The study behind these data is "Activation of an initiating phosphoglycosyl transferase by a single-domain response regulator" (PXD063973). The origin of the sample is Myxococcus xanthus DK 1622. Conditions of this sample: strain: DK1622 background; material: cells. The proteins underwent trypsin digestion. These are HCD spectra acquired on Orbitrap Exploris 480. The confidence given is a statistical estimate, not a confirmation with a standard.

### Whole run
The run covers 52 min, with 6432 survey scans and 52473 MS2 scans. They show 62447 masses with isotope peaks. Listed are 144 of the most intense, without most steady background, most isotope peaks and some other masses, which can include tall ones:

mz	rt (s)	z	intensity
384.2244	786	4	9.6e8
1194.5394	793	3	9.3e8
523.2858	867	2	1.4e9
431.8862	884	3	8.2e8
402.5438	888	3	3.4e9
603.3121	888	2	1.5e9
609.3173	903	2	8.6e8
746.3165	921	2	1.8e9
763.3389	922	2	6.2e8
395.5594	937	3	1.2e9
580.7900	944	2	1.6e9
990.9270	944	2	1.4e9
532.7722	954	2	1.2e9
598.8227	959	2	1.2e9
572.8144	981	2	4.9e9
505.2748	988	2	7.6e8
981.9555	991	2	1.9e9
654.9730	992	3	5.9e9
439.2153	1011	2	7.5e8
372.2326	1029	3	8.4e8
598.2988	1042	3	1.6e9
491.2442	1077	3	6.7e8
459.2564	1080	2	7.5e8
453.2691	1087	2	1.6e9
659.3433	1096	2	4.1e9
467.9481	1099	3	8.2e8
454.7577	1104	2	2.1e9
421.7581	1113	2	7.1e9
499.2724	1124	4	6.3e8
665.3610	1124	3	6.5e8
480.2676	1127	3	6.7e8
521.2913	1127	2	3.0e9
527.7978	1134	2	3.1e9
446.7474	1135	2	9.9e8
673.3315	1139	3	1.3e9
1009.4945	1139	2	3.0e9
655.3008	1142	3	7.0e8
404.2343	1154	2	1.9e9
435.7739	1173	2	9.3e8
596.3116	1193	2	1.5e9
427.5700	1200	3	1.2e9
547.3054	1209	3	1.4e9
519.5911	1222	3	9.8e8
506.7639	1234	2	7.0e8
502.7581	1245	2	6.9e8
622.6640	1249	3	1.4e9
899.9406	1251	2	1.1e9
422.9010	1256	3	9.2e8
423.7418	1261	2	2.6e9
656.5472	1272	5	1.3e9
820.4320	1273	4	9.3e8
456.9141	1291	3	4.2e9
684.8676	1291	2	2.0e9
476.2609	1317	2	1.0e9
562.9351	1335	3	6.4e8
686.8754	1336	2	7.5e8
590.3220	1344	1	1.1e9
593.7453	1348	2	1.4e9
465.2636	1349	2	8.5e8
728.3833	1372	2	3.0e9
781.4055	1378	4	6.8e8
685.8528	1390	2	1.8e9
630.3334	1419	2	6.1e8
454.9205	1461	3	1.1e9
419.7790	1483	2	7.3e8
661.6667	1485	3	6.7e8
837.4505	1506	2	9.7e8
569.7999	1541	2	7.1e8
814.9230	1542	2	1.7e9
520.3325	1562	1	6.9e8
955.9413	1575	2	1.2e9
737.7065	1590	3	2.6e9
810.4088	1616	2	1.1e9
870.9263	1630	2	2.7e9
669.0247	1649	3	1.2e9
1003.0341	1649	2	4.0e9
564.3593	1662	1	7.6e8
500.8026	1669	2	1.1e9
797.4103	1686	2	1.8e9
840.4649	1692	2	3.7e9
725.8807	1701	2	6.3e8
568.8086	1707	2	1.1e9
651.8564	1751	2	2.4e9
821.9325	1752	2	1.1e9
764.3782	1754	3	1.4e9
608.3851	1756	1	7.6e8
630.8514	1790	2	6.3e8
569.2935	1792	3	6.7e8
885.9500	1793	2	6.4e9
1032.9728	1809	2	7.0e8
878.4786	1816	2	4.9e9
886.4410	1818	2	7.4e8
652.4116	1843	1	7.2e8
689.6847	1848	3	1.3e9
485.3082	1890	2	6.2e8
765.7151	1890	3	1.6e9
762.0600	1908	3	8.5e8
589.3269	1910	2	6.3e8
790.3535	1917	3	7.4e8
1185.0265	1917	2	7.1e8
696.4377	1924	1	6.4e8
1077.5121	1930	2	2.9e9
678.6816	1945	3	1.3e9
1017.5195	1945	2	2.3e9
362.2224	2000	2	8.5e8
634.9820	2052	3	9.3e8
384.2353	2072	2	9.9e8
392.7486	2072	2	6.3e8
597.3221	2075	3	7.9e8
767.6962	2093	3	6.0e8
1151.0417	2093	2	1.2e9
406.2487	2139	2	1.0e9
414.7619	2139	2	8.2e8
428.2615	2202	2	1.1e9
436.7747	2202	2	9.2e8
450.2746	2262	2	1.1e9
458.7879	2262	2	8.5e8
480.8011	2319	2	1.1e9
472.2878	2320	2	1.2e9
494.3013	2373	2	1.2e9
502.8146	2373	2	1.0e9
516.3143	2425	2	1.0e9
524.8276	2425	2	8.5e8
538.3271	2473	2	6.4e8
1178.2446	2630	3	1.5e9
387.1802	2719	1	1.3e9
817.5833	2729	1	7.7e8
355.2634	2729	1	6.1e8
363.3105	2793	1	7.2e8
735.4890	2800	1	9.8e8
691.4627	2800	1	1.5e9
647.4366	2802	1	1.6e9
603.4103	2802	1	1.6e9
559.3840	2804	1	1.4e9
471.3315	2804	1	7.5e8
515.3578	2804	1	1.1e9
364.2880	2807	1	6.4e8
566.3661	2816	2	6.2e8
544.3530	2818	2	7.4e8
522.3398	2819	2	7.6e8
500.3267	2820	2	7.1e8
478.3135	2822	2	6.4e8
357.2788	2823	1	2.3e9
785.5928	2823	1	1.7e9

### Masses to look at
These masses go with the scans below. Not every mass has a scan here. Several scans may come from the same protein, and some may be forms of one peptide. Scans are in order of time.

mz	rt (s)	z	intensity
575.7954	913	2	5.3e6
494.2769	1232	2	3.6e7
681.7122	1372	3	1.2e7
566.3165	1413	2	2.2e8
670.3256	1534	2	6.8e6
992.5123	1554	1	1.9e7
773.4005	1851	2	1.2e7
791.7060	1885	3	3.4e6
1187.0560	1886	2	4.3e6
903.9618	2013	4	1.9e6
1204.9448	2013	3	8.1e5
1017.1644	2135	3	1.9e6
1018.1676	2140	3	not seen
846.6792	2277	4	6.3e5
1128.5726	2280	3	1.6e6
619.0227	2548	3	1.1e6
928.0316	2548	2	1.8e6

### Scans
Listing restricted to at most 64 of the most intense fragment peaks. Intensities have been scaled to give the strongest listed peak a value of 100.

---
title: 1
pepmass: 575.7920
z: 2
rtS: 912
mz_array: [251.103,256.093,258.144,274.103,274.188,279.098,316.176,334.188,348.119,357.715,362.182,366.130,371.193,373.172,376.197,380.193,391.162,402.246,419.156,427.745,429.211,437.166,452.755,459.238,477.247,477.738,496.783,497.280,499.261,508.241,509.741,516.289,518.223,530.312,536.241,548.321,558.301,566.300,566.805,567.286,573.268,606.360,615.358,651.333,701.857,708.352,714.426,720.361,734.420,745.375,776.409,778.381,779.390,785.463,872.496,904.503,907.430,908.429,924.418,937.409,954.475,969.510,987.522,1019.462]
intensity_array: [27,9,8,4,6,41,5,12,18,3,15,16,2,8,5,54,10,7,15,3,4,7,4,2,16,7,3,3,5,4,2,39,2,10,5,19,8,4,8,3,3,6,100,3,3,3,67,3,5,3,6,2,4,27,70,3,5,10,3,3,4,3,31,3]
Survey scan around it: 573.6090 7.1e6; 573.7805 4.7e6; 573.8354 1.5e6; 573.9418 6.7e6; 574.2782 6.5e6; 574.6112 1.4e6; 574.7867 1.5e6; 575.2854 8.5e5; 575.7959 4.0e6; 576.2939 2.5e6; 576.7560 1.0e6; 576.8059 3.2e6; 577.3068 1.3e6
Proposed peptide: YDSAVVNQVR
Estimated confidence: very likely, 90%
From: DnaK family protein (MXAN_6605, Q1CY00)
Fragment assignments: 251.103 [a2+]; 256.093 [int DSA-H2O]; 258.144 [int SAV]; 274.103 [int DSA]; 274.188 [y2+]; 279.098 [b2+]; 348.119 [b3-H2O+]; 357.715 [y6++]; 366.130 [b3+]; 373.172 [int DSAV]; 402.246 [y3+]; 419.156 [b4-H2O+]; 427.745 [y8-H2O++]; 437.166 [b4+]; 499.261 [y4-NH3+]; 508.241 [a5+]; 516.289 [y4+]; 518.223 [b5-H2O+]; 536.241 [b5+]; 567.286 [parent-NH3++]; 615.358 [y5+]; 714.426 [y6+]; 785.463 [y7+]; 872.496 [y8+]; 969.510 [y9-H2O+]; 987.522 [y9+]

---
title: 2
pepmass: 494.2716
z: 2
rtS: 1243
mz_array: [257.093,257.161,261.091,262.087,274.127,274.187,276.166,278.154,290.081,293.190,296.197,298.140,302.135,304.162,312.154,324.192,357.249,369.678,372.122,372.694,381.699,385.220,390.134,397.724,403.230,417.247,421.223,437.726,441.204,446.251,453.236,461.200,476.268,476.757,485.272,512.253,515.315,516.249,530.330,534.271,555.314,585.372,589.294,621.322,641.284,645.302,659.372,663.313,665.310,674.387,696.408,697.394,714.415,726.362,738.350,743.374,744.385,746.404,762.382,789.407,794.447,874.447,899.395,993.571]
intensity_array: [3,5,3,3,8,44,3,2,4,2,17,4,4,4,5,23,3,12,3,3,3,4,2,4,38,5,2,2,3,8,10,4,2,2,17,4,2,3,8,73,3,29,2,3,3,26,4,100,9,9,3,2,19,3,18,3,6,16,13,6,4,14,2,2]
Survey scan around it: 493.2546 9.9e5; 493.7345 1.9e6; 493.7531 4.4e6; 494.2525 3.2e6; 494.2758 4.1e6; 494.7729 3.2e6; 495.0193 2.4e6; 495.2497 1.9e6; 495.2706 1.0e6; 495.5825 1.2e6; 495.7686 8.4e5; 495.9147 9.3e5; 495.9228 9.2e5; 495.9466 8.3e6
Proposed peptide: IC[+57.0215]EPLLSR
Estimated confidence: very likely, 90%
From: DnaK family protein (MXAN_6605, Q1CY00)
Fragment assignments: 293.190 [y5++]; 437.726 [y7++]; 585.372 [y5+]; 696.408 [y6-H2O+]; 697.394 [y6-NH3+]; 714.415 [y6+]; 874.447 [y7+]

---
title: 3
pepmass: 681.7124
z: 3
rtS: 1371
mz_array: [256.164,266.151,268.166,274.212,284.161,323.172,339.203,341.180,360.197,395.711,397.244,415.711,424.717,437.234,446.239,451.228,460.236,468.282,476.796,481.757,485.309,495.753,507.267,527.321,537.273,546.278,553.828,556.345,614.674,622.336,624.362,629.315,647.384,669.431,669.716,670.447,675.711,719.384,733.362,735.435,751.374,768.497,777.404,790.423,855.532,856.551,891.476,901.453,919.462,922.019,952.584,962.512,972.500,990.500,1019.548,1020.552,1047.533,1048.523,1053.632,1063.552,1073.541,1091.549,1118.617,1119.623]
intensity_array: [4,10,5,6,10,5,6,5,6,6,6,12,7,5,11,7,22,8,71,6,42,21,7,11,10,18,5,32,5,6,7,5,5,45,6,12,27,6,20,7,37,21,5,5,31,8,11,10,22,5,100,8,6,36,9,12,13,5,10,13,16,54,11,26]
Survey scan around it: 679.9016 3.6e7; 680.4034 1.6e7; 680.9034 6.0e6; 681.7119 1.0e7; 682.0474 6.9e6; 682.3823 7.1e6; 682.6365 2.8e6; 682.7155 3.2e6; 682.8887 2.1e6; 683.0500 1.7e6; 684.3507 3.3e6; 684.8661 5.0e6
Proposed peptide: EAPRAPEPAATPSVLAPAVAK
Estimated confidence: near certain, 99%
From: DnaK family protein (MXAN_6605, Q1CY00)
Fragment assignments: 266.151 [int PSV-H2O]; 268.166 [int PAV]; 284.161 [int PSV]; 339.203 [int APAV]; 341.180 [int PAAT]; 397.244 [int PSVL]; 415.711 [b8-H2O++]; 424.717 [b8++]; 451.228 [b9-H2O++]; 460.236 [b9++]; 468.282 [y5-NH3+]; 476.796 [y10++]; 485.309 [y5+]; 495.753 [b10++]; 507.267 [b5-H2O+]; 527.321 [y11++]; 537.273 [b11-H2O++]; 546.278 [b11++]; 553.828 [y12-H2O++]; 556.345 [y6+]; 622.336 [b6+]; 629.315 [b13-H2O++]; 669.431 [y7+]; 675.711 [parent-H2O+++]; 733.362 [b7-H2O+]; 751.374 [b7+]; 768.497 [y8+]; 855.532 [y9+]; 901.453 [b9-H2O+]; 919.462 [b9+]; 922.019 [y19++]; 952.584 [y10+]; 962.512 [a10+]; 972.500 [b10-H2O+]; 990.500 [b10+]; 1053.632 [y11+]; 1063.552 [a11+]; 1073.541 [b11-H2O+]; 1091.549 [b11+]

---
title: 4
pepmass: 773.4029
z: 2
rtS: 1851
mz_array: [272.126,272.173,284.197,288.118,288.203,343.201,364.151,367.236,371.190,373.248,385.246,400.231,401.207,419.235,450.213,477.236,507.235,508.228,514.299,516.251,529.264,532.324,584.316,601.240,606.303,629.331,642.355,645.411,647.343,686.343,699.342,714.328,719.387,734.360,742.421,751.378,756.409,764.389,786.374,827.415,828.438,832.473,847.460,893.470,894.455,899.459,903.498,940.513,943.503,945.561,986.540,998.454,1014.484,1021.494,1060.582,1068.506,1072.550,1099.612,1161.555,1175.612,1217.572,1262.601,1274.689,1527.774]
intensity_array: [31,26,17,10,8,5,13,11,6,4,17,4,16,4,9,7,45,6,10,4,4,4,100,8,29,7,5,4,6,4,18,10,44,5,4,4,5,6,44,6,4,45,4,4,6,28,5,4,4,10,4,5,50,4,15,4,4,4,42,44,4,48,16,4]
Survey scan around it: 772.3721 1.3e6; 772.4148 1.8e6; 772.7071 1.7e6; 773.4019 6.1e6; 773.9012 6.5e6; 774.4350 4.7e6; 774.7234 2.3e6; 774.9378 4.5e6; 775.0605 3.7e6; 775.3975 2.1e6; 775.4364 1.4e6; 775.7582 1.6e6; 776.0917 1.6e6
Proposed peptide: AAEVDDIILVGGMSR
Estimated confidence: near certain, 99%
From: DnaK family protein (MXAN_6605, Q1CY00)
Fragment assignments: 272.126 [b3+]; 371.190 [b4+]; 450.213 [y4+]; 507.235 [y5+]; 601.240 [b6+]; 606.303 [y6+]; 629.331 [y12-NH3++]; 714.328 [b7+]; 719.387 [y7+]; 764.389 [parent-H2O++]; 827.415 [b8+]; 832.473 [y8+]; 945.561 [y9+]; 1060.582 [y10+]; 1175.612 [y11+]; 1274.689 [y12+]
Likely co-fragmented peptide: GLITFDLSDPSQPR (2+, m/z 773.40): 272.173 [y2+]; 284.197 [b3+]; 385.246 [b4+]; 400.231 [y3+]; 584.316 [y5+]; 647.343 [b6+]; 699.342 [y6+]; 786.374 [y7+]; 847.460 [b8+]; 899.459 [y8+]; 1014.484 [y9+]; 1161.555 [y10+]; 1262.601 [y11+]

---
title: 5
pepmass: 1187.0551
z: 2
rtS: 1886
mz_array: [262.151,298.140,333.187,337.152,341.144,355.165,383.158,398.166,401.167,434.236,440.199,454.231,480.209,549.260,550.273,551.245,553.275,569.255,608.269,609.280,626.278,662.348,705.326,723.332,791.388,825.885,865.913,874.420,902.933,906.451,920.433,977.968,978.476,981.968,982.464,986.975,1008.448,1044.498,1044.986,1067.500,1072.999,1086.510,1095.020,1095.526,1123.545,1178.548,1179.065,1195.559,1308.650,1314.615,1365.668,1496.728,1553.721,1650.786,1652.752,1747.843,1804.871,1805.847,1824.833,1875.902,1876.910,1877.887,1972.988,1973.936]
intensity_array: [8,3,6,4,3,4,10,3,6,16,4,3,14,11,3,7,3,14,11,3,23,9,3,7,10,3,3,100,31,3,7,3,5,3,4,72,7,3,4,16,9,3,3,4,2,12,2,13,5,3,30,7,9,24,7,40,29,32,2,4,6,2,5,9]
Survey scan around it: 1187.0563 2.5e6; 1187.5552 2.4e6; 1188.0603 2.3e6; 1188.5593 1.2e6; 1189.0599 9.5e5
Proposed peptide: EVGDPAGPPGMGLQFEELDTASR
Estimated confidence: near certain, 99%
From: DnaK family protein (MXAN_6605, Q1CY00)
Fragment assignments: 262.151 [y2+]; 333.187 [y3+]; 341.144 [int GDPA]; 383.158 [b4-H2O+]; 401.167 [b4+]; 434.236 [y4+]; 440.199 [int PPGMG]; 480.209 [b5-H2O+]; 549.260 [y5+]; 551.245 [b6-H2O+]; 569.255 [b6+]; 608.269 [b7-H2O+]; 626.278 [b7+]; 662.348 [y6+]; 705.326 [b8-H2O+]; 723.332 [b8+]; 791.388 [y7+]; 825.885 [y15++]; 865.913 [y16-NH3++]; 874.420 [y16++]; 902.933 [y17++]; 920.433 [y8+]; 977.968 [y19-H2O++]; 978.476 [y19-NH3++]; 986.975 [y19++]; 1008.448 [b11+]; 1044.498 [y20++]; 1067.500 [y9+]; 1072.999 [y21++]; 1178.548 [b13+]; 1195.559 [y10+]; 1308.650 [y11+]; 1365.668 [y12+]; 1496.728 [y13+]; 1553.721 [y14+]; 1650.786 [y15+]; 1747.843 [y16+]; 1804.871 [y17+]; 1824.833 [b18+]; 1875.902 [y18+]; 1876.910 [y18+ isotope]

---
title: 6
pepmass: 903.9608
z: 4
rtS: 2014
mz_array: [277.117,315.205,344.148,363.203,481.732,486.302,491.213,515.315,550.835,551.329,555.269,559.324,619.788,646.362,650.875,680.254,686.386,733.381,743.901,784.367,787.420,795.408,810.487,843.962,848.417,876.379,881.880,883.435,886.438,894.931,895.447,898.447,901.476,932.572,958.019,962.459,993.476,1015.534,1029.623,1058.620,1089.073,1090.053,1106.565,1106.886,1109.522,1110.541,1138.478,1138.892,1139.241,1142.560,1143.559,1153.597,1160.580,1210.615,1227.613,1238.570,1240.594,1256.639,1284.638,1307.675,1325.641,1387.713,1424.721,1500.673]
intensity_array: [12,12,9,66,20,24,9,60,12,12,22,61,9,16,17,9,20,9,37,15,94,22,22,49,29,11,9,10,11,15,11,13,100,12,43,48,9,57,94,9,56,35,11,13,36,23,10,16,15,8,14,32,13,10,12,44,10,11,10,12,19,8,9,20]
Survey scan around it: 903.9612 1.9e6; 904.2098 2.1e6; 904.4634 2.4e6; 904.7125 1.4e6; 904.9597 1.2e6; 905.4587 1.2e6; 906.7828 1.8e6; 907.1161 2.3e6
Proposed peptide: VVPPPAPVSSDGGFEFDLDLSDAEAAPPPRAPVAPK
Estimated confidence: very likely, 90%
From: DnaK family protein (MXAN_6605, Q1CY00)
Fragment assignments: 277.117 [int FE]; 315.205 [y3+]; 344.148 [int DLD]; 363.203 [int PPPA]; 491.213 [int FDLD]; 515.315 [y10++]; 550.835 [y11++]; 559.324 [int PPPAPV]; 650.875 [y13++]; 686.386 [y14++]; 743.901 [y15++]; 787.420 [y16++]; 843.962 [y17++]; 901.476 [y18++]; 932.572 [y9+]; 958.019 [y19++]; 1015.534 [y20++]; 1029.623 [y10+]; 1089.073 [y21++]; 1106.565 [y33+++]; 1138.892 [y34+++]; 1153.597 [y22++]; 1160.580 [b13+]; 1307.675 [b14+]

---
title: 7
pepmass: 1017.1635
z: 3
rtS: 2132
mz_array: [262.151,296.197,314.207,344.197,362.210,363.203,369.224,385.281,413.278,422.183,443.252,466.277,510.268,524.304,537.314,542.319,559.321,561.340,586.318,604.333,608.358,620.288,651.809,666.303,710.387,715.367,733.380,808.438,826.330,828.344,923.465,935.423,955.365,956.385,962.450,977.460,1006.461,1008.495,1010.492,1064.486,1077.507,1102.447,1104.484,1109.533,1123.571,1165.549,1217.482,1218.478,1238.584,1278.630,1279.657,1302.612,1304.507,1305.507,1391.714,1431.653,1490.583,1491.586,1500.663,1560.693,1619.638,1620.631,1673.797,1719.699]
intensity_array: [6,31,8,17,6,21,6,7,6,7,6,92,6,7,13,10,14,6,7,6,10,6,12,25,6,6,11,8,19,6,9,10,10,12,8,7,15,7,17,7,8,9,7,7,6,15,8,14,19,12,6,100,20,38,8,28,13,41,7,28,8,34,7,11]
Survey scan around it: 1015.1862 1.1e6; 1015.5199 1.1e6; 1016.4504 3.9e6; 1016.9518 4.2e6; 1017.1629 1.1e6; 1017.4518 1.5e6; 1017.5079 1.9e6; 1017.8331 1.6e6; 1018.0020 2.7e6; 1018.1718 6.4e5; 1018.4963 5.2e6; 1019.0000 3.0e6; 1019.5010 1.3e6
Proposed peptide: VVPPPAPVSSDGGFEFDLDLSDAEAAPPPR
Estimated confidence: very likely, 90%
From: DnaK family protein (MXAN_6605, Q1CY00)
Fragment assignments: 296.197 [b3+]; 363.203 [int PPPA]; 369.224 [y3+]; 466.277 [y4+]; 537.314 [y5+]; 559.321 [int PPPAPV]; 561.340 [b6+]; 608.358 [y6+]; 808.438 [y8+]; 923.465 [y9+]; 1010.492 [y10+]; 1123.571 [y11+]
Likely co-fragmented peptide: VTIVEWSDFEC[+57.0215]PFC[+57.0215]SR (2+, m/z 1016.45): 262.151 [y2+]; 314.207 [b3+]; 413.278 [b4+]; 422.183 [y3+]; 542.319 [b5+]; 666.303 [y5+]; 826.330 [y6+]; 1102.447 [y8+]; 1304.507 [y10+]; 1490.583 [y11+]

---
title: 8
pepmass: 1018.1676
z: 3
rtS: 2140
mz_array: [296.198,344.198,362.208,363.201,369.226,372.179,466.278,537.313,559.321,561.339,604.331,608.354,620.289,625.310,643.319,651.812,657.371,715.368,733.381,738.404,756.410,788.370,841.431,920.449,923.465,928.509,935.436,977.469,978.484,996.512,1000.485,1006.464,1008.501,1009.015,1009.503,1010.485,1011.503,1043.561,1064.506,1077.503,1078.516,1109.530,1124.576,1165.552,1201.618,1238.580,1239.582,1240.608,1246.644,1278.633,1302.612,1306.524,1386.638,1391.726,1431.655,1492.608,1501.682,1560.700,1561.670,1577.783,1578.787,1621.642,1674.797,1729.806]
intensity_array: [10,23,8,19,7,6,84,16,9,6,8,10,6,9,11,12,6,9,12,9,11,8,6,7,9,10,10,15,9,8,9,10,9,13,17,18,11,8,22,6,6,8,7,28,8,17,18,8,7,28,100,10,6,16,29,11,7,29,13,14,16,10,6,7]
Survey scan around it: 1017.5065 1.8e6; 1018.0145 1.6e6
Proposed peptide: VVPPPAPVSSDGGFEFDLDLSDAEAAPPPR at M+3
Estimated confidence: very likely, 90%
From: DnaK family protein (MXAN_6605, Q1CY00)
Fragment assignments: 296.198 [b3+]; 363.201 [int PPPA]; 369.226 [y3+]; 466.278 [y4+]; 537.313 [y5+]; 559.321 [int PPPAPV]; 561.339 [b6+]; 608.354 [y6+]; 923.465 [y9+]; 1010.485 [y10+]; 1011.503 [parent-NH3+++]; 1238.580 [y12+]; 1239.582 [y12+ isotope]

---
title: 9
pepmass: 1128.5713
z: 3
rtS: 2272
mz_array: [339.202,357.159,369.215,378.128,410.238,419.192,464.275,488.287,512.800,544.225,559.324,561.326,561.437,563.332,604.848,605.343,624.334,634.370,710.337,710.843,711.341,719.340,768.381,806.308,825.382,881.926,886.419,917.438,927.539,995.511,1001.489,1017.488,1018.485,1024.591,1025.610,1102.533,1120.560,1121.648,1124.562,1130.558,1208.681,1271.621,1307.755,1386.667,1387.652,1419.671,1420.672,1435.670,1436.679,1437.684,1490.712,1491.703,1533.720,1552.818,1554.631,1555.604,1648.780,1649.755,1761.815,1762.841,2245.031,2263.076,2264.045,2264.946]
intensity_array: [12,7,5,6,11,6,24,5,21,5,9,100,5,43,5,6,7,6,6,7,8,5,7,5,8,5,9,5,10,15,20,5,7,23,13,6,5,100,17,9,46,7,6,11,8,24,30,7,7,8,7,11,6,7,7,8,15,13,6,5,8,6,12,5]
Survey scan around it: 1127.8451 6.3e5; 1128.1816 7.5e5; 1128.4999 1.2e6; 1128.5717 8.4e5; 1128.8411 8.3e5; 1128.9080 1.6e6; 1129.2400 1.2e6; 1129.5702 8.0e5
Proposed peptide: APVTSPAGSGGIEFDFDLAEDVSPPPPVAPPPPR
Estimated confidence: very likely, 90%
From: DnaK family protein (MXAN_6605, Q1CY00)
Fragment assignments: 369.215 [b4+]; 378.128 [int DFD]; 464.275 [y9++]; 488.287 [int PPPPV]; 512.800 [y10++]; 559.324 [int PPPPVA]; 561.326 [y11++]; 563.332 [y5+]; 604.848 [y12++]; 624.334 [b7+]; 634.370 [y6+]; 768.381 [b9+]; 927.539 [y9+]; 995.511 [b12+]; 1024.591 [y10+]; 1121.648 [y11+]; 1124.562 [b13+]; 1130.558 [y21++]; 1208.681 [y12+]; 1271.621 [b14+]; 1307.755 [y13+]; 1386.667 [b15+]; 1533.720 [b16+]; 1648.780 [b17+]; 1761.815 [b18+]; 2245.031 [b23-H2O+]; 2263.076 [b23+]

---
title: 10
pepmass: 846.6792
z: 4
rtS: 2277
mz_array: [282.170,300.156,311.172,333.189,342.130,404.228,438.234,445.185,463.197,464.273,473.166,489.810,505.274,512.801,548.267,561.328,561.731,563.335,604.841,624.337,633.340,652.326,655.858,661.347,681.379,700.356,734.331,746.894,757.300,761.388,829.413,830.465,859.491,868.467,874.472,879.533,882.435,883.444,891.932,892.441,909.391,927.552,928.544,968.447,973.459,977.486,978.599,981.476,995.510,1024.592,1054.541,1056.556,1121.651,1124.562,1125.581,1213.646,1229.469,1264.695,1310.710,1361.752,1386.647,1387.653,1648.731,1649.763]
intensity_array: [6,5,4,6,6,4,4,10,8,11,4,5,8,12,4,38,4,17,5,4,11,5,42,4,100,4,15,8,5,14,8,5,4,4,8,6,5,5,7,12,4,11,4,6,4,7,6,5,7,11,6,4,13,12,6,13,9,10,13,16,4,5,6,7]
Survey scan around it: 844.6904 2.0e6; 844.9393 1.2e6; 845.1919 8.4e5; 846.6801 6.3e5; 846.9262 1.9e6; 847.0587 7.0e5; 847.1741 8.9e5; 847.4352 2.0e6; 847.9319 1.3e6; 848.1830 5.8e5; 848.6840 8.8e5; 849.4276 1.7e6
Same neutral mass as scan 9, in a different charge state and at about the same time. Recurring here: scan 9's y5+, y9+, y9++, y10+, y10++, y11+, y11++ and y12++.
Proposed peptide: APVTSPAGSGGIEFDFDLAEDVSPPPPVAPPPPR
Estimated confidence: very likely, 90%
From: DnaK family protein (MXAN_6605, Q1CY00)
Fragment assignments: 282.170 [y5++]; 300.156 [int GIE]; 438.234 [b5-H2O+]; 464.273 [y9++]; 512.801 [y10++]; 561.328 [y11++]; 563.335 [y5+]; 604.841 [y12++]; 624.337 [b7+]; 868.467 [y17++]; 882.435 [b11+]; 883.444 [b11+ isotope]; 927.552 [y9+]; 977.486 [b12-H2O+]; 995.510 [b12+]; 1024.592 [y10+]; 1121.651 [y11+]; 1124.562 [b13+]; 1386.647 [b15+]; 1387.653 [b15+ isotope]; 1648.731 [b17+]

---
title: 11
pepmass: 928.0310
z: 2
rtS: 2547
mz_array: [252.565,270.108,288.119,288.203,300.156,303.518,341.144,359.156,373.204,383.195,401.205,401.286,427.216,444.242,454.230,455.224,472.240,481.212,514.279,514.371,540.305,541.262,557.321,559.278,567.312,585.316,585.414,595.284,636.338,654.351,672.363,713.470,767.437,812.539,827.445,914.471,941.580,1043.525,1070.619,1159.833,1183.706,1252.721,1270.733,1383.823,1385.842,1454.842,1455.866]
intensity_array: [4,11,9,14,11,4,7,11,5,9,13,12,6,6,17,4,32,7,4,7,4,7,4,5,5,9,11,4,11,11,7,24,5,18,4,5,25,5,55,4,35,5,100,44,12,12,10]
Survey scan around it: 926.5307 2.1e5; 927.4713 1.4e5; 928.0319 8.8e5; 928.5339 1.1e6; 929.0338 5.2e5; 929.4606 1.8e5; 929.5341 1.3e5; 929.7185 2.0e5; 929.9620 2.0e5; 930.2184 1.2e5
Proposed peptide: LADTALSLEEVQALILR
Estimated confidence: toss-up, 50%
Next best: LADTALSLEEVQAIILR (toss-up, 50%)
Mass alone cannot separate the I and L versions.
From: DnaK family protein (MXAN_6605, Q1CY00)
Fragment assignments (first sequence): 270.108 [int ADT-H2O]; 288.119 [int ADT]; 288.203 [y2+]; 300.156 [b3+]; 359.156 [int ADTA]; 383.195 [b4-H2O+]; 401.205 [b4+]; 401.286 [y3+]; 444.242 [a5+]; 454.230 [b5-H2O+]; 472.240 [b5+]; 514.371 [y4+]; 567.312 [b6-H2O+]; 585.316 [b6+]; 585.414 [y5+]; 654.351 [b7-H2O+]; 672.363 [b7+]; 713.470 [y6+]; 767.437 [b8-H2O+]; 812.539 [y7+]; 827.445 [y15-NH3++]; 914.471 [b9+]; 941.580 [y8+]; 1043.525 [b10+]; 1070.619 [y9+]; 1183.706 [y10+]; 1252.721 [y11-H2O+]; 1270.733 [y11+]; 1383.823 [y12+]; 1454.842 [y13+]

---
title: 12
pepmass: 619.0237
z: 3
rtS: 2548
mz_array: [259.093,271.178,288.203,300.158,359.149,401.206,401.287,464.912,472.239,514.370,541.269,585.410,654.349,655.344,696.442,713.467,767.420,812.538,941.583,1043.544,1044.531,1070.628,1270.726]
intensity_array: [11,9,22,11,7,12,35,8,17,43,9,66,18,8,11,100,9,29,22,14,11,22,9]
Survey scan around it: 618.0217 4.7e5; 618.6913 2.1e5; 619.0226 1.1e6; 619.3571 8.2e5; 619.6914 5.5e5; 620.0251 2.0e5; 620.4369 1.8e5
Proposed peptide: LADTALSLEEVQALILR
Estimated confidence: toss-up, 50%
Next best: LADTALSLEEVQAIILR (toss-up, 50%)
Mass alone cannot separate the I and L versions.
From: DnaK family protein (MXAN_6605, Q1CY00)
Fragment assignments (first sequence): 259.093 [int EE]; 271.178 [y2-NH3+]; 288.203 [y2+]; 300.158 [b3+]; 401.206 [b4+]; 401.287 [y3+]; 472.239 [b5+]; 514.370 [y4+]; 585.410 [y5+]; 654.349 [b7-H2O+]; 696.442 [y6-NH3+]; 713.467 [y6+]; 767.420 [b8-H2O+]; 812.538 [y7+]; 941.583 [y8+]; 1043.544 [b10+]; 1070.628 [y9+]; 1270.726 [y11+]

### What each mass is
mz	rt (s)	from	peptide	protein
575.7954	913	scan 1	YDSAVVNQVR	DnaK family protein (Q1CY00)
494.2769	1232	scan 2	IC[+57.0215]EPLLSR	DnaK family protein (Q1CY00)
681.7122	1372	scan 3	EAPRAPEPAATPSVLAPAVAK	DnaK family protein (Q1CY00)
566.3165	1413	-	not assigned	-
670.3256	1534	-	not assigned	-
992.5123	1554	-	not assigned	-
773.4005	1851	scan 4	AAEVDDIILVGGMSR	DnaK family protein (Q1CY00)
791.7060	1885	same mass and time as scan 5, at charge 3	EVGDPAGPPGMGLQFEELDTASR	DnaK family protein (Q1CY00)
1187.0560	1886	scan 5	EVGDPAGPPGMGLQFEELDTASR	DnaK family protein (Q1CY00)
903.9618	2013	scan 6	VVPPPAPVSSDGGFEFDLDLSDAEAAPPPRAPVAPK	DnaK family protein (Q1CY00)
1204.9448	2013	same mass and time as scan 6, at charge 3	VVPPPAPVSSDGGFEFDLDLSDAEAAPPPRAPVAPK	DnaK family protein (Q1CY00)
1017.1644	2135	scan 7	VVPPPAPVSSDGGFEFDLDLSDAEAAPPPR	DnaK family protein (Q1CY00)
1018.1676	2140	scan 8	VVPPPAPVSSDGGFEFDLDLSDAEAAPPPR at M+3	DnaK family protein (Q1CY00)
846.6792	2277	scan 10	APVTSPAGSGGIEFDFDLAEDVSPPPPVAPPPPR	DnaK family protein (Q1CY00)
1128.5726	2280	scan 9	APVTSPAGSGGIEFDFDLAEDVSPPPPVAPPPPR	DnaK family protein (Q1CY00)
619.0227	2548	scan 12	LADTALSLEEVQALILR (I or L uncertain)	DnaK family protein (Q1CY00)
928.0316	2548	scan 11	LADTALSLEEVQALILR (I or L uncertain)	DnaK family protein (Q1CY00)

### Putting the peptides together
- Scans 1, 2, 3, 4, 5, 6, 7, 8, 9, 10, 11 and 12: 9 peptides of DnaK family protein (MXAN_6605, Q1CY00). These scans cover residues 110-132, 373-408, 412-445, 554-574, 678-687, 706-722, 905-912 and 928-942 of its 1146 residues.